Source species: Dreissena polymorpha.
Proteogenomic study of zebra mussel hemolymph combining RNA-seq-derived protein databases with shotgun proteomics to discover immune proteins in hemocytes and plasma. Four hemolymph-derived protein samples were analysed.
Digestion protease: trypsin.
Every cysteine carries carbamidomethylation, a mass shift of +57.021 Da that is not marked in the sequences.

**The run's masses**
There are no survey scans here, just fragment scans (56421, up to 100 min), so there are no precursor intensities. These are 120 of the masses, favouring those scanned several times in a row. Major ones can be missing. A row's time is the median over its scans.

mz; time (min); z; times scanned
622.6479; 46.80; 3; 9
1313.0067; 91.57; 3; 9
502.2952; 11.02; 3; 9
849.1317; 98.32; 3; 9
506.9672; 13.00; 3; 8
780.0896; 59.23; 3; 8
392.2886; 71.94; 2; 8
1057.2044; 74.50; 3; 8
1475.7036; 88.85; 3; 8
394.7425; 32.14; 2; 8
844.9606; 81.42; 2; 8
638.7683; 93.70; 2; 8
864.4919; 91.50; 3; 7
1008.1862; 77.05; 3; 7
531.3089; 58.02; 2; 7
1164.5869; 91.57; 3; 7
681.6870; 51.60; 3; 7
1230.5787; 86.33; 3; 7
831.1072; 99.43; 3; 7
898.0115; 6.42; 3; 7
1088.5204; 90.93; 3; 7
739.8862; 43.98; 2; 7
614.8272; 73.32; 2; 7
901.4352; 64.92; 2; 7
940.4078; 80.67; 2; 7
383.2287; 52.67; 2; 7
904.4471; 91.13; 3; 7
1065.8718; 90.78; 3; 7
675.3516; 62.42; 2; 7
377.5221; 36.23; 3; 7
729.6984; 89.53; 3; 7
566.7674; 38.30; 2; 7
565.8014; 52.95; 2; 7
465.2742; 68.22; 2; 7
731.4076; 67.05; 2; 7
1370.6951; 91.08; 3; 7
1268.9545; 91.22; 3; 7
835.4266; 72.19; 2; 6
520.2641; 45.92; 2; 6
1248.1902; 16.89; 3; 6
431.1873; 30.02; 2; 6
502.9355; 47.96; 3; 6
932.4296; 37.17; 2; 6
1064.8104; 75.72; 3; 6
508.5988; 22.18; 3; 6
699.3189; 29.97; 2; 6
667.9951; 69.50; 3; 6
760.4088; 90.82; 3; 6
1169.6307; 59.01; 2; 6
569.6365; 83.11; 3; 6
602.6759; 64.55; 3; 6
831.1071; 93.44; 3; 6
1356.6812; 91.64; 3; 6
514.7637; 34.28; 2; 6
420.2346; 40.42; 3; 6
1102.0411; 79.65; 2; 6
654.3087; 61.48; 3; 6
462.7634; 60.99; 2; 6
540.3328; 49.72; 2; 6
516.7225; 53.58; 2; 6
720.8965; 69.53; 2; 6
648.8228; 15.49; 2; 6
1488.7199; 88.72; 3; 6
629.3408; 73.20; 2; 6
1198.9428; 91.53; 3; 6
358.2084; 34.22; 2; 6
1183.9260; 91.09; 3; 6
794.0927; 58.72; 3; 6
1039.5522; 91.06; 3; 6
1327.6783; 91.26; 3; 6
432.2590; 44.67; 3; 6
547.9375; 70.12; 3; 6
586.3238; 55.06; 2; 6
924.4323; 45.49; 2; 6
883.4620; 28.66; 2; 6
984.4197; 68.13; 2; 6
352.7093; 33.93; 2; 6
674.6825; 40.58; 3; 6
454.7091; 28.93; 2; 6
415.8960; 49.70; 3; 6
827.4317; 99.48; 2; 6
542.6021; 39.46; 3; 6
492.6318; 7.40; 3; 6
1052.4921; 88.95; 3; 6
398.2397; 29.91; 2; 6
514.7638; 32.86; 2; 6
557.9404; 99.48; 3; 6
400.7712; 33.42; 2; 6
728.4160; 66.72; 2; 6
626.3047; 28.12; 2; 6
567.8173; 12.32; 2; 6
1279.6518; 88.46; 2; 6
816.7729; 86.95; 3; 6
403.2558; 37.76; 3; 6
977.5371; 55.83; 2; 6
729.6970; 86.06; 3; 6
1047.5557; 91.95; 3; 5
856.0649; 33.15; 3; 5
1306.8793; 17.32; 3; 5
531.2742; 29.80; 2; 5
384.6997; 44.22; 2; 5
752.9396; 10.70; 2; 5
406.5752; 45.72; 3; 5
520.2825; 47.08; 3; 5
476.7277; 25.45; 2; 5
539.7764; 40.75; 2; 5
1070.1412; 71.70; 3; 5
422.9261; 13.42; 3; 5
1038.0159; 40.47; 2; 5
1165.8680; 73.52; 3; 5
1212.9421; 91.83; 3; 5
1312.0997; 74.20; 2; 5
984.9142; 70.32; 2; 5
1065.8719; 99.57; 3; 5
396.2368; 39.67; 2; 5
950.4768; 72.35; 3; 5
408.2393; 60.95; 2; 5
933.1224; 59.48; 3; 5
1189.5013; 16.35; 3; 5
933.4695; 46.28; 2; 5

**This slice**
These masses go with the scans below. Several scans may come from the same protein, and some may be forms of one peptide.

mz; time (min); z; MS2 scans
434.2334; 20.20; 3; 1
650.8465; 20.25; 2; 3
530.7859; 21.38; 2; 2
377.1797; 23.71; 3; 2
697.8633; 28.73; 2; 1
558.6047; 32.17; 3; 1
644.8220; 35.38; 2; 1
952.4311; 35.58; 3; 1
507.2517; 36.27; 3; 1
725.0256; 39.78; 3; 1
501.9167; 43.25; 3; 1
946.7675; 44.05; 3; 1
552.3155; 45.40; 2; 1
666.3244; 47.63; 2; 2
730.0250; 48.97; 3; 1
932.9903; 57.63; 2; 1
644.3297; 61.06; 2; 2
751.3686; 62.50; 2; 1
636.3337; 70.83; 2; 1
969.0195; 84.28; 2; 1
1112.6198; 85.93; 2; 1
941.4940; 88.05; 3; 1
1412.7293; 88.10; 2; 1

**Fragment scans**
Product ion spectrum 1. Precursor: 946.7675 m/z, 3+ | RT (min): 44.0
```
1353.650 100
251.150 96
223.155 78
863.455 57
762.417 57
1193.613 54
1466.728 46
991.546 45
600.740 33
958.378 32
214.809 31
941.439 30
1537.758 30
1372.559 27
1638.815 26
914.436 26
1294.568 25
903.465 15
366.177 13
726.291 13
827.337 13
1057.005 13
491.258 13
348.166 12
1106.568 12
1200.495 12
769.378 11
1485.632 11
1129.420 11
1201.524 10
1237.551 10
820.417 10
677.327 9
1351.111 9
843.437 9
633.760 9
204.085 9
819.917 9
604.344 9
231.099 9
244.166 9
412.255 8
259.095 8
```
Best hit: HLDACETMGNATAICSDKTGTLTTNR - very strong
Protein: Cation-transporting P-type ATPase N-terminal domain-containing protein (DPMN_121501, A0A9D4JTL6)
Annotated peaks: a2 (223.155) | ET internal (231.099) | b2 (251.150) | b3-H2O (348.166) | b3 (366.177) | y4 (491.258) | b11²⁺ (600.740) | y5 (604.344) | y12²⁺ (677.327) | b6 (726.291) | y7 (762.417) | y14²⁺ (769.378) | y15²⁺ (819.917) | y15²⁺ isotope (820.417) | b7 (827.337) | y8 (863.455) | b8 (958.378) | y9 (991.546) | y20²⁺ (1057.005) | y10 (1106.568) | b10 (1129.420) | y11 (1193.613) | b11 (1200.495) | y22²⁺ (1201.524) | y24²⁺ (1294.568) | y25²⁺ (1351.111) | y12 (1353.650) | b13 (1372.559) | y13 (1466.728) | b14 (1485.632) | y14 (1537.758) | y15 (1638.815)

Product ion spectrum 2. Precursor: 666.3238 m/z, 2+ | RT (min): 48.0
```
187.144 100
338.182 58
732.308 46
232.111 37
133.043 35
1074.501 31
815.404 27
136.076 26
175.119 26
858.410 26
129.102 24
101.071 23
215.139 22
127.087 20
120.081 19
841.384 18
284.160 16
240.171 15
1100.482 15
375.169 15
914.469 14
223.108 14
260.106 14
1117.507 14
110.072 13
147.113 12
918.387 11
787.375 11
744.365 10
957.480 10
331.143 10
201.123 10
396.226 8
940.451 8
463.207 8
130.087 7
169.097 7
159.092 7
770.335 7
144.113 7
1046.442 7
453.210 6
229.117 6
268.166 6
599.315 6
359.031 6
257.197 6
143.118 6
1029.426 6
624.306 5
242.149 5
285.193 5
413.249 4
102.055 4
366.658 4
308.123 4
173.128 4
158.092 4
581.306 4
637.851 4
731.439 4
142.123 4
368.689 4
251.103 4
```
Best hit: TICVAYK(+43.01)DYR - strong
Protein: Cation-transporting P-type ATPase N-terminal domain-containing protein (DPMN_121501, A0A9D4JTL6)
Annotated peaks: immonium C(cam) (133.043) | immonium Y (136.076) | y1-NH3 (158.092) | y1 (175.119) | a2 (187.144) | b2 (215.139) | CV-CO internal (232.111) | CV internal (260.106) | CVA internal (331.143) | y2 (338.182) | b3 (375.169) | y3 (453.210) | y4 (624.306) | y5 (787.375) | y6-NH3 (841.384) | y6 (858.410) | y7-NH3 (940.451) | y7 (957.480) | y8-NH3 (1100.482) | y8 (1117.507)

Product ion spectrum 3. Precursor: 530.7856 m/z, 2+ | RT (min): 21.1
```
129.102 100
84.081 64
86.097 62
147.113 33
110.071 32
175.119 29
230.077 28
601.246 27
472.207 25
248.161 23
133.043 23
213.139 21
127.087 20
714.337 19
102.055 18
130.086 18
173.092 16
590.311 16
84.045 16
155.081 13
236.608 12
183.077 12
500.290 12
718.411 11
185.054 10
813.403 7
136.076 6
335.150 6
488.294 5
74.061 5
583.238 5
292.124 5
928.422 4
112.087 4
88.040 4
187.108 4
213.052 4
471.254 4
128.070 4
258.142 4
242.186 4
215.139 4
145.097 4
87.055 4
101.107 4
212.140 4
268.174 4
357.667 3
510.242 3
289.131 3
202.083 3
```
Best hit: DNLKLNDTK - strong
Protein: Cation-transporting P-type ATPase N-terminal domain-containing protein (DPMN_121501, A0A9D4JTL6)
Annotated peaks: immonium T (74.061) | immonium K-NH3 (84.081) | immonium L/I (86.097) | immonium N (87.055) | a1 (88.040) | immonium K (101.107) | y1-H2O (129.102) | y1-NH3 (130.086) | y1 (147.113) | a2 (202.083) | b2-NH3 (213.052) | b2 (230.077) | y2 (248.161) | b4 (471.254) | y5 (590.311) | y6 (718.411) | b7 (813.403)

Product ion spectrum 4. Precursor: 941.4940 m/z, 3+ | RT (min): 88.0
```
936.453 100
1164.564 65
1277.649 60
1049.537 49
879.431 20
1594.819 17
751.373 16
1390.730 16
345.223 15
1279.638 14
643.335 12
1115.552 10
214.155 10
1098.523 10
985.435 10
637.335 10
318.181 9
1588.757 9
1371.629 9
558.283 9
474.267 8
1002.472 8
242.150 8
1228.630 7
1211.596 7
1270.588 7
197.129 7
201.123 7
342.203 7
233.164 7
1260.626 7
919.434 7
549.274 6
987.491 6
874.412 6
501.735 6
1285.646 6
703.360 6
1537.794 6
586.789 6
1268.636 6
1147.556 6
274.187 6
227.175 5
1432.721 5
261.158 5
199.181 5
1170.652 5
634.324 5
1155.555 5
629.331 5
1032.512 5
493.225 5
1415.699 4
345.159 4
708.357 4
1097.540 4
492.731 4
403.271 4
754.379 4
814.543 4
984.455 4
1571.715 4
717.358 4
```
Best hit: QLGNKTECALLGFILDLGQNYEAVR - strong
Protein: Cation-transporting P-type ATPase N-terminal domain-containing protein (DPMN_121501, A0A9D4JTL6)
Annotated peaks: LL-CO internal (199.181) | a2 (214.155) | LL internal (227.175) | FI-CO internal (233.164) | b2 (242.150) | FI internal (261.158) | y2 (274.187) | LGF internal (318.181) | ILD internal (342.203) | CAL internal (345.159) | y3 (345.223) | y4 (474.267) | b9-H2O²⁺ (492.731) | b9-NH3²⁺ (493.225) | b9²⁺ (501.735) | b10-H2O²⁺ (549.274) | b10²⁺ (558.283) | b12-H2O²⁺ (634.324) | y5 (637.335) | b12²⁺ (643.335) | b13-NH3²⁺ (708.357) | y6 (751.373) | b7-NH3 (754.379) | y7 (879.431) | y8-NH3 (919.434) | y8 (936.453) | b9-H2O (984.455) | b9-NH3 (985.435) | b9 (1002.472) | y9-NH3 (1032.512) | y9 (1049.537) | b10-H2O (1097.540) | b10-NH3 (1098.523) | b10 (1115.552) | y10 (1164.564) | b11 (1228.630) | y11-NH3 (1260.626) | b12-NH3 (1268.636) | y11 (1277.649) | b12 (1285.646) | y12 (1390.730) | b13-NH3 (1415.699) | b13 (1432.721) | y13 (1537.794) | y14 (1594.819)

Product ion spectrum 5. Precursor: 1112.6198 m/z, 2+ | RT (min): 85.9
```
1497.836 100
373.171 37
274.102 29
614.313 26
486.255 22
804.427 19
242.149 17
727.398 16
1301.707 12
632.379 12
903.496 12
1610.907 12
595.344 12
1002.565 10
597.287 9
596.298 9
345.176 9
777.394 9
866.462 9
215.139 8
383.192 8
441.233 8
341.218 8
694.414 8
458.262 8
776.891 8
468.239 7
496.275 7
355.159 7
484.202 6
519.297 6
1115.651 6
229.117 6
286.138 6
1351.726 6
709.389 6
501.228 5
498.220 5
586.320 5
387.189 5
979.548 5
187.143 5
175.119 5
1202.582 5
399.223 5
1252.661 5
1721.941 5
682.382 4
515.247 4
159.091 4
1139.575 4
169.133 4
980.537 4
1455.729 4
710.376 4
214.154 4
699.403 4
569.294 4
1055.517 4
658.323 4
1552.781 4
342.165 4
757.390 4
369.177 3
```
Best hit: SGEVIQIPVGEIVVGDICLVK - very strong
Protein: Cation-transporting P-type ATPase N-terminal domain-containing protein (DPMN_121501, A0A9D4JTL6)
Annotated peaks: IQ-CO internal (214.154) | EV internal (229.117) | IQ internal (242.149) | b3 (274.102) | GEV internal (286.138) | VIQ internal (341.218) | a4 (345.176) | b4-H2O (355.159) | b4 (373.171) | PVGE internal (383.192) | GEVI internal (399.223) | a5 (458.262) | b5-H2O (468.239) | b5 (486.255) | PVGEI internal (496.275) | y4 (519.297) | a6 (586.320) | PVGEIV internal (595.344) | b6-H2O (596.298) | b6-NH3 (597.287) | b6 (614.313) | y5 (632.379) | a7 (699.403) | b7-H2O (709.389) | b7-NH3 (710.376) | b7 (727.398) | y7 (804.427) | y8 (903.496) | b10 (980.537) | y9 (1002.565) | y10 (1115.651) | y12 (1301.707) | y14 (1497.836) | y15 (1610.907) | y16-NH3 (1721.941)

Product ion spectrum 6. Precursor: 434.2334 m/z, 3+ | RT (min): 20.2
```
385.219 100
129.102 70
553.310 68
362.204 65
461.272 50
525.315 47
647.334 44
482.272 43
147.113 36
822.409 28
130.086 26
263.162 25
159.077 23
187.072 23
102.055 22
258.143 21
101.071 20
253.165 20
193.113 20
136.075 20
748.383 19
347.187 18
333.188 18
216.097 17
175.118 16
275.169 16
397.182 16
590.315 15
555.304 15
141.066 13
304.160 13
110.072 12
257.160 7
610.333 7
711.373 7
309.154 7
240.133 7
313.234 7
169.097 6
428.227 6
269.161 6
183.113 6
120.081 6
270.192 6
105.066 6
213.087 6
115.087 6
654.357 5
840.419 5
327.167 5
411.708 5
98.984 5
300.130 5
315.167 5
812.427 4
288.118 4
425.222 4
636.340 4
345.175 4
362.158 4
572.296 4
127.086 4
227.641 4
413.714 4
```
Best hit: IRDPATGEVSQK - very strong
Protein: Cation-transporting P-type ATPase N-terminal domain-containing protein (DPMN_121501, A0A9D4JTL6)
Annotated peaks: immonium Q (101.071) | immonium E (102.055) | b2-NH3²⁺ (127.086) | y1-H2O (129.102) | y1-NH3 (130.086) | TG-H2O internal (141.066) | y1 (147.113) | TG internal (159.077) | PA internal (169.097) | GE internal (187.072) | b3²⁺ (193.113) | DP internal (213.087) | SQ internal (216.097) | b2-NH3 (253.165) | y2-H2O (257.160) | y2-NH3 (258.143) | b2 (270.192) | y2 (275.169) | TGE internal (288.118) | y6-H2O²⁺ (315.167) | PATG internal (327.167) | y3-NH3 (345.175) | b7-H2O²⁺ (347.187) | y3 (362.204) | b3 (385.219) | b8-H2O²⁺ (411.708) | precursor-H2O³⁺ (428.227) | y4 (461.272) | b4 (482.272) | a5 (525.315) | b5 (553.310) | y5 (590.315) | b6-H2O (636.340) | y6 (647.334) | b6 (654.357) | b7 (711.373) | y7 (748.383) | a8 (812.427) | b8-H2O (822.409) | b8 (840.419)

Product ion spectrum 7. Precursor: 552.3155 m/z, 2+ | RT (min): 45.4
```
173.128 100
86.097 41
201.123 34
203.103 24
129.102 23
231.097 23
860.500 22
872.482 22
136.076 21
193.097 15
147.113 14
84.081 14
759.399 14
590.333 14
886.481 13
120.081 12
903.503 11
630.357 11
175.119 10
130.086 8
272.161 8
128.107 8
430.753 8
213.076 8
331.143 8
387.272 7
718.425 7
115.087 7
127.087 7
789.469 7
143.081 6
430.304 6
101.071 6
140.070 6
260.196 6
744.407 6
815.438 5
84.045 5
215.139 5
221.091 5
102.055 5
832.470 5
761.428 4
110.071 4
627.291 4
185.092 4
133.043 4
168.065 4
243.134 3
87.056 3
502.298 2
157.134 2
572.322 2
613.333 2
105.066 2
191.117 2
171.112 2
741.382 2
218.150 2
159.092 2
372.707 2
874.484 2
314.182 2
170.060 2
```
Best hit: SIAAK(+43.01)CGILK - strong
Protein: Cation-transporting P-type ATPase N-terminal domain-containing protein (DPMN_121501, A0A9D4JTL6)
Annotated peaks: immonium K-NH3 (84.081) | immonium L/I (86.097) | AA-CO internal (115.087) | y1-H2O (129.102) | y1-NH3 (130.086) | immonium C(cam) (133.043) | AA internal (143.081) | y1 (147.113) | GI internal (171.112) | a2 (173.128) | b2 (201.123) | y2 (260.196) | b3 (272.161) | AAK(+43.01) internal (314.182) | CGI internal (331.143) | y6-NH3²⁺ (372.707) | y4 (430.304) | y5 (590.333) | y6-NH3 (744.407) | y6 (761.428) | y7-NH3 (815.438) | y7 (832.470) | y8-NH3 (886.481) | y8 (903.503)

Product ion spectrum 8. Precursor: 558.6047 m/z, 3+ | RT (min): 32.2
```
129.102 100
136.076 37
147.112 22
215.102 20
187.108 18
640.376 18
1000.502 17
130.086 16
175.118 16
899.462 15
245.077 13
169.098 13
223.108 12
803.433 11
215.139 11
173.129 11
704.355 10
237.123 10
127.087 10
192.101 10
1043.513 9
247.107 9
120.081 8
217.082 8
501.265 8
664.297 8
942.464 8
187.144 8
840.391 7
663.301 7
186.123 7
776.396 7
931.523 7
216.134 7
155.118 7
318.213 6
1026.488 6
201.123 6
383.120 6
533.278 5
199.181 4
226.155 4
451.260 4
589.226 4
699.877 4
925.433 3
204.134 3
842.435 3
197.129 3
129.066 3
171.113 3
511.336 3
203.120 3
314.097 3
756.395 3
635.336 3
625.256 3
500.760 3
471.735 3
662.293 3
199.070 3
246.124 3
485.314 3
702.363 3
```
Best hit: VDESSLTGESDHVK(+43.01)K - very weak
Protein: Cation-transporting P-type ATPase N-terminal domain-containing protein (DPMN_121501, A0A9D4JTL6), if the peptide is right
Annotated peaks: y1-H2O (129.102) | y1-NH3 (130.086) | y1 (147.112) | a2 (187.108) | b2 (215.102) | y2 (318.213) | y8²⁺ (471.735) | y6 (756.395) | y8-NH3 (925.433) | y8 (942.464) | y9-NH3 (1026.488) | y9 (1043.513)

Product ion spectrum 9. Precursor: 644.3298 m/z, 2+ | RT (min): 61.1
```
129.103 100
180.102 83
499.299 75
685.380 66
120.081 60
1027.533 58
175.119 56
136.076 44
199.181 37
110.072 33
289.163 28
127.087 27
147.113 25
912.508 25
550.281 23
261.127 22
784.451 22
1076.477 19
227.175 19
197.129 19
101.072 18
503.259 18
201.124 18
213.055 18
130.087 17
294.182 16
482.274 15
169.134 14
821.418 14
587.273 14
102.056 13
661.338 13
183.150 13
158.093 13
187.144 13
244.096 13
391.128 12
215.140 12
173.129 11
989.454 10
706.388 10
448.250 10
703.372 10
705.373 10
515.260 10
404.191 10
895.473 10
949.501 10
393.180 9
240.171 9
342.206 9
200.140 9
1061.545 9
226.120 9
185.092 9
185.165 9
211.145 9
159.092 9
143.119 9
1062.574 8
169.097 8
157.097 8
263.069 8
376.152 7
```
Best hit: LM(+15.99)DQVWPNLR - very strong
Protein: Cation-transporting P-type ATPase N-terminal domain-containing protein (DPMN_121501, A0A9D4JTL6)
Annotated peaks: immonium Q (101.072) | y1-NH3 (158.093) | immonium W (159.092) | y1 (175.119) | b2-CH4SO (197.129) | b2 (261.127) | b3 (376.152) | M(+15.99)DQ internal (391.128) | y4-NH3 (482.274) | y4 (499.299) | y5 (685.380) | y6 (784.451) | y7-NH3 (895.473) | y7 (912.508) | y8 (1027.533)

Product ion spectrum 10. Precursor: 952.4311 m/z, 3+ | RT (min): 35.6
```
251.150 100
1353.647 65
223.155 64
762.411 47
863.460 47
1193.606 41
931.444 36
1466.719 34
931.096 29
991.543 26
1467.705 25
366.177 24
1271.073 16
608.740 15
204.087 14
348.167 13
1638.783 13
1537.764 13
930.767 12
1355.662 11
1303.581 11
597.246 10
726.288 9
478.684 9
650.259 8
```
Best hit: HLDACETM(+15.99)GNATAICSDKTGTLTTNR isolated at M+1 - strong
Protein: Cation-transporting P-type ATPase N-terminal domain-containing protein (DPMN_121501, A0A9D4JTL6)
Annotated peaks: a2 (223.155) | b2 (251.150) | b3-H2O (348.167) | b3 (366.177) | b8-H2O²⁺ (478.684) | b5 (597.246) | b11²⁺ (608.740) | b12-H2O²⁺ (650.259) | b6 (726.288) | y7 (762.411) | y8 (863.460) | precursor-CH4SO³⁺ (930.767) | precursor-CH4SO³⁺ isotope (931.096) | y9 (991.543) | y11 (1193.606) | y12 (1353.647) | y13 (1466.719) | y14 (1537.764)

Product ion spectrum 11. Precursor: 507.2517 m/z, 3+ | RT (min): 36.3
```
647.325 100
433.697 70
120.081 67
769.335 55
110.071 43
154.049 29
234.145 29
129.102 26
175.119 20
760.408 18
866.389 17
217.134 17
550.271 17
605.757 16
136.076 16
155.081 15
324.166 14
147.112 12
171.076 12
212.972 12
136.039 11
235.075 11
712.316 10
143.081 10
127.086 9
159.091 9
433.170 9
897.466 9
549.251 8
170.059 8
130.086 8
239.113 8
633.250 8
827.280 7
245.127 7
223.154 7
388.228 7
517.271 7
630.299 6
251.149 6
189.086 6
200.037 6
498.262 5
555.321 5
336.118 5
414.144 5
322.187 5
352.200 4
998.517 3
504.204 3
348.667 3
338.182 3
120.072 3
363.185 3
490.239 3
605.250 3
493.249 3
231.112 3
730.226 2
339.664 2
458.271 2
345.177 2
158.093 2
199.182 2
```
Best hit: SM(+15.99)STVTHLPGGNFR - strong
Protein: Cation-transporting P-type ATPase N-terminal domain-containing protein (DPMN_121501, A0A9D4JTL6)
Annotated peaks: immonium H (110.071) | immonium F (120.081) | y1-NH3 (158.093) | b2-CH4SO (171.076) | y1 (175.119) | b2 (235.075) | y2 (322.187) | y6²⁺ (324.166) | VTH internal (338.182) | y4 (493.249) | y5 (550.271) | y6-NH3 (630.299) | y6 (647.325) | y7 (760.408) | y8 (897.466) | y9 (998.517)
Apparently also in the isolation window: FPGYDAESK, charge 2, m/z 507.23; its peaks: y1 (147.112) | y2 (234.145) | b2 (245.127) | y3 (363.185) | y5 (549.251) | y6 (712.316) | y7 (769.335) | y8 (866.389)

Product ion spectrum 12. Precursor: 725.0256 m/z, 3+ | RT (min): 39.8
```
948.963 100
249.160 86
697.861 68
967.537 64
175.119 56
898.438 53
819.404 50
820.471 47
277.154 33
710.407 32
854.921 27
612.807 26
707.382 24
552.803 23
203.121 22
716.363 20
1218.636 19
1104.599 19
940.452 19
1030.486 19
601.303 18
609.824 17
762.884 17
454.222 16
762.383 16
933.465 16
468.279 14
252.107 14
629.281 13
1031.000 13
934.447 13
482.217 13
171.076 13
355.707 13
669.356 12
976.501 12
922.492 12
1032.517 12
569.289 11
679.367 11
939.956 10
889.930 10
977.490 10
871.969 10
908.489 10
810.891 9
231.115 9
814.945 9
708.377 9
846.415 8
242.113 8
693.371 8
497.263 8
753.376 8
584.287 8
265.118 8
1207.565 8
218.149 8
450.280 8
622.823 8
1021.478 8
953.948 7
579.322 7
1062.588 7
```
Best hit: LYTSANEGLSGSPADLEHRR - very strong
Protein: Cation-transporting P-type ATPase N-terminal domain-containing protein (DPMN_121501, A0A9D4JTL6)
Annotated peaks: y1 (175.119) | GSP internal (242.113) | a2 (249.160) | YT internal (265.118) | b2 (277.154) | y5²⁺ (355.707) | y3 (468.279) | y8²⁺ (497.263) | y10²⁺ (569.289) | y11²⁺ (612.807) | y12²⁺ (669.356) | y13²⁺ (697.861) | y5 (710.407) | y14-H2O²⁺ (753.376) | y14²⁺ (762.383) | y14²⁺ isotope (762.884) | y15-NH3²⁺ (810.891) | y15²⁺ (819.404) | y16-NH3²⁺ (846.415) | y16²⁺ (854.921) | y17-NH3²⁺ (889.930) | y17²⁺ (898.438) | y18-H2O²⁺ (939.956) | y18-NH3²⁺ (940.452) | y18²⁺ (948.963) | y8-NH3 (976.501) | y19²⁺ (1030.486)
Apparently also in the isolation window: MVNHFIQEFKR, charge 2, m/z 724.88; its peaks: b2 (231.115) | y3 (450.280) | b4 (482.217) | y4 (579.322) | y5 (707.382) | y6 (820.471) | y7 (967.537) | y8 (1104.599) | y9 (1218.636)

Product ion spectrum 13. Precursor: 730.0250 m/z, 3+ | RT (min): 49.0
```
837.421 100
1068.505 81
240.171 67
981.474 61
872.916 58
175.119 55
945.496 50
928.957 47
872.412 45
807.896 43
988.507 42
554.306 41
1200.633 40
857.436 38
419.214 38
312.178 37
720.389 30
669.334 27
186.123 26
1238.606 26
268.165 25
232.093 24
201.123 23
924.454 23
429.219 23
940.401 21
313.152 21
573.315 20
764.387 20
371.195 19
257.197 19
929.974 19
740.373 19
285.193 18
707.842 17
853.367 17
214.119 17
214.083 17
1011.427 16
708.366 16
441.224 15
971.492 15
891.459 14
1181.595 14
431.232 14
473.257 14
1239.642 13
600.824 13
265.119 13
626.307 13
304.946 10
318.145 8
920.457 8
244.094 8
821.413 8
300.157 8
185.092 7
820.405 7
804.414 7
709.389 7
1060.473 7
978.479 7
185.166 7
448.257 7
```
Best hit: (+43.01)-KLYTSANEGLSGSPADLEHR - moderate; alternatively K(+43.01)LYTSANEGLSGSPADLEHR - very weak
Protein: Cation-transporting P-type ATPase N-terminal domain-containing protein (DPMN_121501, A0A9D4JTL6)
Annotated peaks (first sequence): y1 (175.119) | SGS-H2O internal (214.083) | SGS internal (232.093) | a2 (257.197) | b2-NH3 (268.165) | b2 (285.193) | EGL internal (300.157) | y2 (312.178) | GSPA internal (313.152) | y7²⁺ (419.214) | b3-NH3 (431.232) | y3 (441.224) | b3 (448.257) | y4 (554.306) | y5 (669.334) | y6 (740.373) | y7-NH3 (820.405) | b7 (821.413) | y7 (837.421) | y8 (924.454) | y9 (981.474) | y10 (1068.505) | y11 (1181.595) | y12 (1238.606)

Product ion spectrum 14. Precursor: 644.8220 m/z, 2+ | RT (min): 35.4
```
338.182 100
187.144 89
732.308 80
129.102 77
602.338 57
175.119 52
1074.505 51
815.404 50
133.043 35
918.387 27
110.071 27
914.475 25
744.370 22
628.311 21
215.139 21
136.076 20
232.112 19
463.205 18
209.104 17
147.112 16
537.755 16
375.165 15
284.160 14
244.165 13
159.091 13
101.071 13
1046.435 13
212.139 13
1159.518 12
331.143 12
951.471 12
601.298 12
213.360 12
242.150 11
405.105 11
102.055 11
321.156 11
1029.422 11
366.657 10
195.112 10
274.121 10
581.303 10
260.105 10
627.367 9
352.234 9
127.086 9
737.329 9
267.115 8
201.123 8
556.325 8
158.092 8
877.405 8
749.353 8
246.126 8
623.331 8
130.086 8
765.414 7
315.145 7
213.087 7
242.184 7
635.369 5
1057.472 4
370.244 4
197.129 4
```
Relative to scan 2, this peptide measures about 43.00 Da lighter. Recurring here: scan 2's b2, b3, y1 and y2. Moved by the same mass: scan 2's y4 to 581.303, y5 to 744.370, y6 to 815.404, y7 to 914.475, y8 to 1074.505.
Best hit: TICVAYKDYR - very strong
Protein: Cation-transporting P-type ATPase N-terminal domain-containing protein (DPMN_121501, A0A9D4JTL6)
Annotated peaks: immonium C(cam) (133.043) | immonium Y (136.076) | y1-NH3 (158.092) | y1 (175.119) | a2 (187.144) | b2-H2O (197.129) | b2 (215.139) | CV-CO internal (232.112) | IC-CO internal (246.126) | CV internal (260.105) | IC internal (274.121) | y2-NH3 (321.156) | CVA internal (331.143) | y2 (338.182) | b3 (375.165) | y8²⁺ (537.755) | y4 (581.303) | y5 (744.370) | y6 (815.404) | y7 (914.475) | b8 (951.471) | y8-NH3 (1057.472) | y8 (1074.505)

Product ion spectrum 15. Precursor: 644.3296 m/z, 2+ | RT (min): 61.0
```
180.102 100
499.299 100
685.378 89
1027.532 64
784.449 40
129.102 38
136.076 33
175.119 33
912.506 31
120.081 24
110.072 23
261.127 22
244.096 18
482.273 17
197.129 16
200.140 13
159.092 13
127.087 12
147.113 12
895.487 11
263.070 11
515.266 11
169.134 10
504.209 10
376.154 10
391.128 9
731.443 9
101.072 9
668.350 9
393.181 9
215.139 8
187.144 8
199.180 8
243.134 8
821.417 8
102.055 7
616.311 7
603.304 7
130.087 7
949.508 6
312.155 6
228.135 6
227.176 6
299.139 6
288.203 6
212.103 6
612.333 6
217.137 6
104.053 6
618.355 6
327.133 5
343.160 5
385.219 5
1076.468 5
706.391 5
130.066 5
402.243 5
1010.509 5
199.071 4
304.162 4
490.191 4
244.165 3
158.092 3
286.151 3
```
Same precursor as scan 9 and at about the same time. Shared peaks include scan 9's b2, b3, y1, y4, y5, y6, y7 and y8.
Best hit: LM(+15.99)DQVWPNLR - very strong
Protein: Cation-transporting P-type ATPase N-terminal domain-containing protein (DPMN_121501, A0A9D4JTL6)
Annotated peaks: immonium Q (101.072) | immonium M (104.053) | y1-NH3 (158.092) | immonium W (159.092) | y1 (175.119) | b2-CH4SO (197.129) | QV-CO internal (200.140) | PN internal (212.103) | QV internal (228.135) | b2 (261.127) | M(+15.99)D internal (263.070) | y2 (288.203) | b3-CH4SO (312.155) | DQV internal (343.160) | b3 (376.154) | y3-NH3 (385.219) | M(+15.99)DQ internal (391.128) | y3 (402.243) | y4-NH3 (482.273) | y4 (499.299) | b4 (504.209) | precursor-CH4SO²⁺ (612.333) | y5-NH3 (668.350) | y5 (685.378) | y6 (784.449) | y7-NH3 (895.487) | y7 (912.506) | y8-NH3 (1010.509) | y8 (1027.532)

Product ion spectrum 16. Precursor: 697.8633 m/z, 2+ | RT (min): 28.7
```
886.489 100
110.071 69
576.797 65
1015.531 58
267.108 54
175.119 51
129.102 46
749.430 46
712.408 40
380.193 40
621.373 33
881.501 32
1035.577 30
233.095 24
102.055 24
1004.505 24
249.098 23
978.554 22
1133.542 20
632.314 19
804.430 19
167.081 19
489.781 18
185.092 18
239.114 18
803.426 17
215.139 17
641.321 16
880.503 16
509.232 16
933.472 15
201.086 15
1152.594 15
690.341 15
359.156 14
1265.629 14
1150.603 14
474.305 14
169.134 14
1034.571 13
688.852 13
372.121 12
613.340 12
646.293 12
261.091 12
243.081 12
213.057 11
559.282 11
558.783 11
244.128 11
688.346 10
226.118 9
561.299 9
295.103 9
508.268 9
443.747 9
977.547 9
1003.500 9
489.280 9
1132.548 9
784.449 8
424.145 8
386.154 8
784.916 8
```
Best hit: IEHEHQFSVIR - very strong
Protein: Cation-transporting P-type ATPase N-terminal domain-containing protein (DPMN_121501, A0A9D4JTL6)
Annotated peaks: immonium E (102.055) | immonium H (110.071) | y1 (175.119) | a2 (215.139) | EH-CO internal (239.114) | EH-H2O internal (249.098) | EH internal (267.108) | b3 (380.193) | y7²⁺ (443.747) | y4 (474.305) | y8²⁺ (508.268) | b4 (509.232) | y9²⁺ (576.797) | y5 (621.373) | y10-H2O²⁺ (632.314) | y10²⁺ (641.321) | b5 (646.293) | precursor-H2O²⁺ (688.852) | y6 (749.430) | y7 (886.489) | y8 (1015.531) | y9 (1152.594)
Apparently also in the isolation window: EMEAELEEERK, charge 2, m/z 696.82; its peaks: b2 (261.091) | y4 (561.299) | y5 (690.341) | y6 (803.426) | y8 (1003.500) | y9 (1132.548)

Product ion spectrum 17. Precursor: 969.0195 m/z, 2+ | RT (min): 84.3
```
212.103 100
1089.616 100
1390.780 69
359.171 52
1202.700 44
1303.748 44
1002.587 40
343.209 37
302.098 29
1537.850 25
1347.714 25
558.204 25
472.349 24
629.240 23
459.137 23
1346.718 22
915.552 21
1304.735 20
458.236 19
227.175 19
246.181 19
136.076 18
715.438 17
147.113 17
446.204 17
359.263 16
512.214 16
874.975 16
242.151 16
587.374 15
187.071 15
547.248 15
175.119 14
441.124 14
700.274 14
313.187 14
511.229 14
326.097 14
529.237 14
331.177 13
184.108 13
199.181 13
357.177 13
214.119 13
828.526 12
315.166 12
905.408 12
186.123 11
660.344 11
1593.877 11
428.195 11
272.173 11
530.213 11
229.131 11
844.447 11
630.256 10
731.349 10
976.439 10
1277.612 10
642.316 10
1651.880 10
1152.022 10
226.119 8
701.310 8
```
Best hit: STPNFSTLSSSIQDLLVK - very strong
Protein: Cation-transporting P-type ATPase N-terminal domain-containing protein (DPMN_121501, A0A9D4JTL6)
Annotated peaks: y1 (147.113) | y2 (246.181) | IQD internal (357.177) | PNF internal (359.171) | y3 (359.263) | PNFS internal (446.204) | y4 (472.349) | b5-H2O (529.237) | b5 (547.248) | y5 (587.374) | y6 (715.438) | y7 (828.526) | y16²⁺ (874.975) | y8 (915.552) | y9 (1002.587) | y10 (1089.616) | y11 (1202.700) | y12 (1303.748) | y13 (1390.780) | y14 (1537.850) | y15 (1651.880)

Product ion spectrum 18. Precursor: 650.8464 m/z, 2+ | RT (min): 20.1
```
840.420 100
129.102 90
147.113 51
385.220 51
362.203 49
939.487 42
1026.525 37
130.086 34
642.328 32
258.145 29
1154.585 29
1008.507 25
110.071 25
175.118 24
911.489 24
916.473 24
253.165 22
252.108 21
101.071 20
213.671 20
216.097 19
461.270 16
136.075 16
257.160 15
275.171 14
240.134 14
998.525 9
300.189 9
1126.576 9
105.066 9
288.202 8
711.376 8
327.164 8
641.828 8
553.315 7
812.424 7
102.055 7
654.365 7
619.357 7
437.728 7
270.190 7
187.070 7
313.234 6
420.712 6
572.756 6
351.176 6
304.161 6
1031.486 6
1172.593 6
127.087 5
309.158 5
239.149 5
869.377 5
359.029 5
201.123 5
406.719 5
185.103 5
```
Same neutral mass as scan 6, in a different charge state and at about the same time. Recurring here: scan 6's b5, b6, b7, b8, y1, y2, y3 and y4.
Best hit: IRDPATGEVSQK - very strong
Protein: Cation-transporting P-type ATPase N-terminal domain-containing protein (DPMN_121501, A0A9D4JTL6)
Annotated peaks: immonium Q (101.071) | immonium E (102.055) | y1-H2O (129.102) | y1-NH3 (130.086) | y1 (147.113) | GE internal (187.070) | SQ internal (216.097) | b2-NH3 (253.165) | y2-H2O (257.160) | y2-NH3 (258.145) | b2 (270.190) | y2 (275.171) | PATG internal (327.164) | y3 (362.203) | b3 (385.220) | b8²⁺ (420.712) | y4 (461.270) | b5 (553.315) | precursor-NH3²⁺ (642.328) | b6 (654.365) | b7 (711.376) | a8 (812.424) | b8 (840.420) | a9 (911.489) | y9 (916.473) | b9 (939.487) | a10 (998.525) | b10-H2O (1008.507) | b10 (1026.525) | y10 (1031.486) | a11 (1126.576) | b11 (1154.585)

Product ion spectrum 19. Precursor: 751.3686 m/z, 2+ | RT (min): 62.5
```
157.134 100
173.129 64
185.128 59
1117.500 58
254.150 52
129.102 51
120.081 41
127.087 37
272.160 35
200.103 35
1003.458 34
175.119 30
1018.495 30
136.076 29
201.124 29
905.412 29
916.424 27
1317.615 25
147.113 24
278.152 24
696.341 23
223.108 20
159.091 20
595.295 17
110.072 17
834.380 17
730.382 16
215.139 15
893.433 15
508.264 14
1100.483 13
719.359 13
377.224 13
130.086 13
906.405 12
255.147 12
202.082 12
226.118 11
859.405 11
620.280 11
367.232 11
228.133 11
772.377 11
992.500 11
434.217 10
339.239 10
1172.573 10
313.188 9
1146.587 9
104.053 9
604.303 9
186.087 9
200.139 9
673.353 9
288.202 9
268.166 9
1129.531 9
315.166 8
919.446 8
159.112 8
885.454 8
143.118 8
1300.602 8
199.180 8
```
Best hit: AISINSGYTSMVMK - strong
Protein: Cation-transporting P-type ATPase N-terminal domain-containing protein (DPMN_121501, A0A9D4JTL6)
Annotated peaks: immonium M (104.053) | y1-H2O (129.102) | y1-NH3 (130.086) | immonium Y (136.076) | y1 (147.113) | a2 (157.134) | IS-CO internal (173.129) | b2 (185.128) | IN-CO internal (200.139) | IS internal (201.124) | NS internal (202.082) | IN internal (228.133) | b3-H2O (254.150) | b3 (272.160) | y2 (278.152) | SIN internal (315.166) | b4-H2O (367.232) | y3 (377.224) | y4 (508.264) | y5 (595.295) | y6 (696.341) | y7 (859.405) | y8 (916.424) | y9 (1003.458) | y10-NH3 (1100.483) | y10 (1117.500) | y12-NH3 (1300.602) | y12 (1317.615)

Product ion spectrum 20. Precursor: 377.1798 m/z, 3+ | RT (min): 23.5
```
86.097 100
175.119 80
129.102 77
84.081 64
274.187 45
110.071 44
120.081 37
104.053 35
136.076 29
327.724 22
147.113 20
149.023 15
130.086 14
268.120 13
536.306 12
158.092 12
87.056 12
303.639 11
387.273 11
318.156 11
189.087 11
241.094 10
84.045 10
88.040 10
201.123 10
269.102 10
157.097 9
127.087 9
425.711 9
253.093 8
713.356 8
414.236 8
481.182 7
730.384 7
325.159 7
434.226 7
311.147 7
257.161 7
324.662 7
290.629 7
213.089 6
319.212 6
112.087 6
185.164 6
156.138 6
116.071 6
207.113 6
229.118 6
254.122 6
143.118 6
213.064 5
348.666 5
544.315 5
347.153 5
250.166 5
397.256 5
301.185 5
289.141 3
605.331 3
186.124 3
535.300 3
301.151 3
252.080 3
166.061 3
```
Best hit: MMHDNNLVR - very strong
Protein: Cation-transporting P-type ATPase N-terminal domain-containing protein (DPMN_121501, A0A9D4JTL6)
Annotated peaks: immonium L/I (86.097) | immonium N (87.056) | immonium D (88.040) | immonium M (104.053) | immonium H (110.071) | immonium R-NH3 (112.087) | y1-NH3 (158.092) | y1 (175.119) | y2-NH3 (257.161) | y2 (274.187) | y3 (387.273) | y7-NH3²⁺ (425.711) | y7²⁺ (434.226) | HDNN internal (481.182) | y6-NH3 (713.356) | y6 (730.384)

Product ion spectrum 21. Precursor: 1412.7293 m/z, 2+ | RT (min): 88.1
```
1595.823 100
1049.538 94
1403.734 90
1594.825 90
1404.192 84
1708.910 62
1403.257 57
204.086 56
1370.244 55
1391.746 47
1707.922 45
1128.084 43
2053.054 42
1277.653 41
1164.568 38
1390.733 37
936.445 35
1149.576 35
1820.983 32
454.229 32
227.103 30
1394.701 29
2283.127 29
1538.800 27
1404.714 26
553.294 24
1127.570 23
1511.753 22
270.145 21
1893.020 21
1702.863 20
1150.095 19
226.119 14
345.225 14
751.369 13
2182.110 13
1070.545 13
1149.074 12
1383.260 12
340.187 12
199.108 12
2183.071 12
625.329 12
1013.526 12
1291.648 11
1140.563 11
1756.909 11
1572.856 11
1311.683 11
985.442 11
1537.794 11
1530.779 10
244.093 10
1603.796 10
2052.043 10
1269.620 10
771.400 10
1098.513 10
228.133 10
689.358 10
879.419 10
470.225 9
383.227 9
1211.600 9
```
Best hit: QLGN(+0.98)KTECALLGFILDLGQNYEAVR isolated at M+1 - weak; alternatively QLGNKTECALLGFILDLGQNYEAVR isolated at M+2 - very weak
Protein: Cation-transporting P-type ATPase N-terminal domain-containing protein (DPMN_121501, A0A9D4JTL6)
Annotated peaks (first sequence): y3 (345.225) | b6-H2O (625.329) | y6 (751.369) | y7 (879.419) | y8 (936.445) | b9-H2O (985.442) | y9 (1049.538) | b10-H2O (1098.513) | y10 (1164.568) | b11-H2O (1211.600) | b12-NH3 (1269.620) | y11 (1277.653) | y23²⁺ (1291.648) | y12 (1390.733) | y12 isotope (1391.746) | precursor-NH3²⁺ (1403.734) | y13 (1537.794) | y13 isotope (1538.800) | y14 (1594.825) | y14 isotope (1595.823) | y15 (1707.922) | b16-H2O (1756.909) | y16 (1820.983) | y18 (2052.043) | y18 isotope (2053.054)

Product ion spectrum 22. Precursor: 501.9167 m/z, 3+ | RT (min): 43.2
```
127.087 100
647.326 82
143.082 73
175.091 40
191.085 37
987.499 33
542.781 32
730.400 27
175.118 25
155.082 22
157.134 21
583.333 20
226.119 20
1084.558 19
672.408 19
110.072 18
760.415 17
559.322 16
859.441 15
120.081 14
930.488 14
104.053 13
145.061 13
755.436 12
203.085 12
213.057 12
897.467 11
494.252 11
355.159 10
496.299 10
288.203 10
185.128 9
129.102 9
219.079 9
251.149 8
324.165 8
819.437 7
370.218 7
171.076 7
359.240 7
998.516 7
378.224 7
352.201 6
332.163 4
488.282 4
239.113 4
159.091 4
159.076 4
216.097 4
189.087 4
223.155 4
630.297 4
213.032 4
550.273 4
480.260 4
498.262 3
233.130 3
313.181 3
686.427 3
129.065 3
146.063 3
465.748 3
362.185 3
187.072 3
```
Compared with scan 11, the neutral mass is about 16.01 Da lighter. The peaks in common include scan 11's y1, y5, y6, y6²⁺, y7, y8 and y9.
Best hit: SMSTVTHLPGGNFR - very strong
Protein: Cation-transporting P-type ATPase N-terminal domain-containing protein (DPMN_121501, A0A9D4JTL6)
Annotated peaks: immonium M (104.053) | immonium H (110.072) | immonium F (120.081) | y1 (175.118) | a2 (191.085) | b2 (219.079) | y6²⁺ (324.165) | y5 (550.273) | y6-NH3 (630.297) | y6 (647.326) | y7 (760.415) | y8 (897.467) | y9 (998.516)

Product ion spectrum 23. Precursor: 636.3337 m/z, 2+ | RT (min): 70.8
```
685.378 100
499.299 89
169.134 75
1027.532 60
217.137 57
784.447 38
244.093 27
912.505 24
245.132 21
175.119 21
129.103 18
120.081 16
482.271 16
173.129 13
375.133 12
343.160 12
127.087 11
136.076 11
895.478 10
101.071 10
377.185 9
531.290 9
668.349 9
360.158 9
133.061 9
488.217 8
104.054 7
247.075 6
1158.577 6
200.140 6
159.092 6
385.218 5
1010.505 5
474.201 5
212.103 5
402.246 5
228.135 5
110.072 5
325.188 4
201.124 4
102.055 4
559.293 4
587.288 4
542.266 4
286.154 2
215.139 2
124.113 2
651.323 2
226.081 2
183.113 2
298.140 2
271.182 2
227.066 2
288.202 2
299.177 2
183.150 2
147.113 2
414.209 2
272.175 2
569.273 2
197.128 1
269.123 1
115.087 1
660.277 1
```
Against scan 15, the neutral mass is about 15.99 Da lighter. Recurring here: scan 15's y1, y2, y3, y4, y5, y6, y7 and y8. Shifted by that mass: scan 15's b2 to 245.132, b3 to 360.158, b4 to 488.217.
Best hit: LMDQVWPNLR - very strong
Protein: Cation-transporting P-type ATPase N-terminal domain-containing protein (DPMN_121501, A0A9D4JTL6)
Annotated peaks: immonium Q (101.071) | immonium M (104.054) | immonium W (159.092) | y1 (175.119) | QV-CO internal (200.140) | PN internal (212.103) | a2 (217.137) | QV internal (228.135) | DQ internal (244.093) | b2 (245.132) | MD internal (247.075) | VW internal (286.154) | y2 (288.202) | PNL internal (325.188) | DQV internal (343.160) | b3 (360.158) | MDQ internal (375.133) | y3-NH3 (385.218) | y3 (402.246) | MDQV internal (474.201) | y4-NH3 (482.271) | b4 (488.217) | y4 (499.299) | a5 (559.293) | b5-H2O (569.273) | b5 (587.288) | y5-NH3 (668.349) | y5 (685.378) | y6 (784.447) | y7-NH3 (895.478) | y7 (912.505) | y8-NH3 (1010.505) | y8 (1027.532) | y9 (1158.577)

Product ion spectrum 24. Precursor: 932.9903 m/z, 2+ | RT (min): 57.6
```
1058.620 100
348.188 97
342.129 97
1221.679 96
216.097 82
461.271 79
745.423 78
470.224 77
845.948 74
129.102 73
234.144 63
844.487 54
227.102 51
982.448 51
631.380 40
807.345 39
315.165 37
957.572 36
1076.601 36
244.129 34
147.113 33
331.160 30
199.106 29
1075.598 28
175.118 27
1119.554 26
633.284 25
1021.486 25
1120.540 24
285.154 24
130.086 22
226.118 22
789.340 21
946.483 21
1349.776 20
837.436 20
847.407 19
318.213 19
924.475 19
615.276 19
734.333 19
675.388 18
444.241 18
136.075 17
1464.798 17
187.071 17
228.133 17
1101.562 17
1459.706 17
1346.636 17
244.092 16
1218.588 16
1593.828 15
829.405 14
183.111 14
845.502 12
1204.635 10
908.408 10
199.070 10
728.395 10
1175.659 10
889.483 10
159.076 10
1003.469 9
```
Best hit: SSPEDKYTLVNGIINSK - very strong
Protein: Cation-transporting P-type ATPase N-terminal domain-containing protein (DPMN_121501, A0A9D4JTL6)
Annotated peaks: y1-H2O (129.102) | y1-NH3 (130.086) | immonium Y (136.075) | y1 (147.113) | PE-CO internal (199.106) | PE internal (227.102) | IN internal (228.133) | y2 (234.144) | a3 (244.129) | NGI internal (285.154) | INS internal (315.165) | y3-NH3 (331.160) | PED internal (342.129) | y3 (348.188) | y4-NH3 (444.241) | y4 (461.271) | PEDK internal (470.224) | y6 (631.380) | PEDKY internal (633.284) | y12²⁺ (675.388) | y7-NH3 (728.395) | PEDKYT internal (734.333) | y7 (745.423) | b7-H2O (789.340) | b7 (807.345) | y15-NH3²⁺ (837.436) | y8 (844.487) | y15²⁺ (845.948) | y16²⁺ (889.483) | b8 (908.408) | precursor-NH3²⁺ (924.475) | y9 (957.572) | b9-H2O (1003.469) | b9 (1021.486) | y10 (1058.620) | b10 (1120.540) | y11-NH3 (1204.635) | y11 (1221.679) | y12 (1349.776) | y13 (1464.798) | y14 (1593.828)

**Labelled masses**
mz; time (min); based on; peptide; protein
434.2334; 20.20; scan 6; IRDPATGEVSQK; Cation-transporting P-type ATPase N-terminal domain-containing protein (A0A9D4JTL6)
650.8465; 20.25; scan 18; IRDPATGEVSQK; Cation-transporting P-type ATPase N-terminal domain-containing protein (A0A9D4JTL6)
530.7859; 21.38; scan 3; DNLKLNDTK; Cation-transporting P-type ATPase N-terminal domain-containing protein (A0A9D4JTL6)
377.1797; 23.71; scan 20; MMHDNNLVR; Cation-transporting P-type ATPase N-terminal domain-containing protein (A0A9D4JTL6)
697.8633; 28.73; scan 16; IEHEHQFSVIR; Cation-transporting P-type ATPase N-terminal domain-containing protein (A0A9D4JTL6)
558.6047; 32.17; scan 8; VDESSLTGESDHVK(+43.01)K (only a guess); Cation-transporting P-type ATPase N-terminal domain-containing protein (A0A9D4JTL6), if the peptide is right
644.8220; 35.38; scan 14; TICVAYKDYR; Cation-transporting P-type ATPase N-terminal domain-containing protein (A0A9D4JTL6)
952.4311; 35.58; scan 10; HLDACETM(+15.99)GNATAICSDKTGTLTTNR isolated at M+1; Cation-transporting P-type ATPase N-terminal domain-containing protein (A0A9D4JTL6)
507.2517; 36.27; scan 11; SM(+15.99)STVTHLPGGNFR; Cation-transporting P-type ATPase N-terminal domain-containing protein (A0A9D4JTL6)
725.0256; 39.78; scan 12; LYTSANEGLSGSPADLEHRR; Cation-transporting P-type ATPase N-terminal domain-containing protein (A0A9D4JTL6)
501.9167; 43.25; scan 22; SMSTVTHLPGGNFR; Cation-transporting P-type ATPase N-terminal domain-containing protein (A0A9D4JTL6)
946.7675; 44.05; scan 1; HLDACETMGNATAICSDKTGTLTTNR; Cation-transporting P-type ATPase N-terminal domain-containing protein (A0A9D4JTL6)
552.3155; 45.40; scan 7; SIAAK(+43.01)CGILK; Cation-transporting P-type ATPase N-terminal domain-containing protein (A0A9D4JTL6)
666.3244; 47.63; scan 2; TICVAYK(+43.01)DYR; Cation-transporting P-type ATPase N-terminal domain-containing protein (A0A9D4JTL6)
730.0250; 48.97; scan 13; (+43.01)-KLYTSANEGLSGSPADLEHR (site uncertain); Cation-transporting P-type ATPase N-terminal domain-containing protein (A0A9D4JTL6)
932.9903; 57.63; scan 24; SSPEDKYTLVNGIINSK; Cation-transporting P-type ATPase N-terminal domain-containing protein (A0A9D4JTL6)
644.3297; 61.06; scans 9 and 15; LM(+15.99)DQVWPNLR; Cation-transporting P-type ATPase N-terminal domain-containing protein (A0A9D4JTL6)
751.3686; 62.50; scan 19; AISINSGYTSMVMK; Cation-transporting P-type ATPase N-terminal domain-containing protein (A0A9D4JTL6)
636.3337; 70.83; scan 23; LMDQVWPNLR; Cation-transporting P-type ATPase N-terminal domain-containing protein (A0A9D4JTL6)
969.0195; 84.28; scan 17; STPNFSTLSSSIQDLLVK; Cation-transporting P-type ATPase N-terminal domain-containing protein (A0A9D4JTL6)
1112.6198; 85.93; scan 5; SGEVIQIPVGEIVVGDICLVK; Cation-transporting P-type ATPase N-terminal domain-containing protein (A0A9D4JTL6)
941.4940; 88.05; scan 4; QLGNKTECALLGFILDLGQNYEAVR; Cation-transporting P-type ATPase N-terminal domain-containing protein (A0A9D4JTL6)
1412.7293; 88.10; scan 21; QLGN(+0.98)KTECALLGFILDLGQNYEAVR isolated at M+1 (uncertain); Cation-transporting P-type ATPase N-terminal domain-containing protein (A0A9D4JTL6)

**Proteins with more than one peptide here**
- Scans 1, 2, 3, 4, 5, 6, 7, 9, 10, 11, 12, 13, 14, 15, 16, 17, 18, 19, 20, 21, 22, 23 and 24: 16 peptides of Cation-transporting P-type ATPase N-terminal domain-containing protein (DPMN_121501, A0A9D4JTL6). These scans cover residues 179-199, 301-332, 596-630, 645-676, 685-709, 729-742, 792-801, 803-811, 871-880, 897-918 and 923-939 of its 969 residues. Scan 8 may belong here too.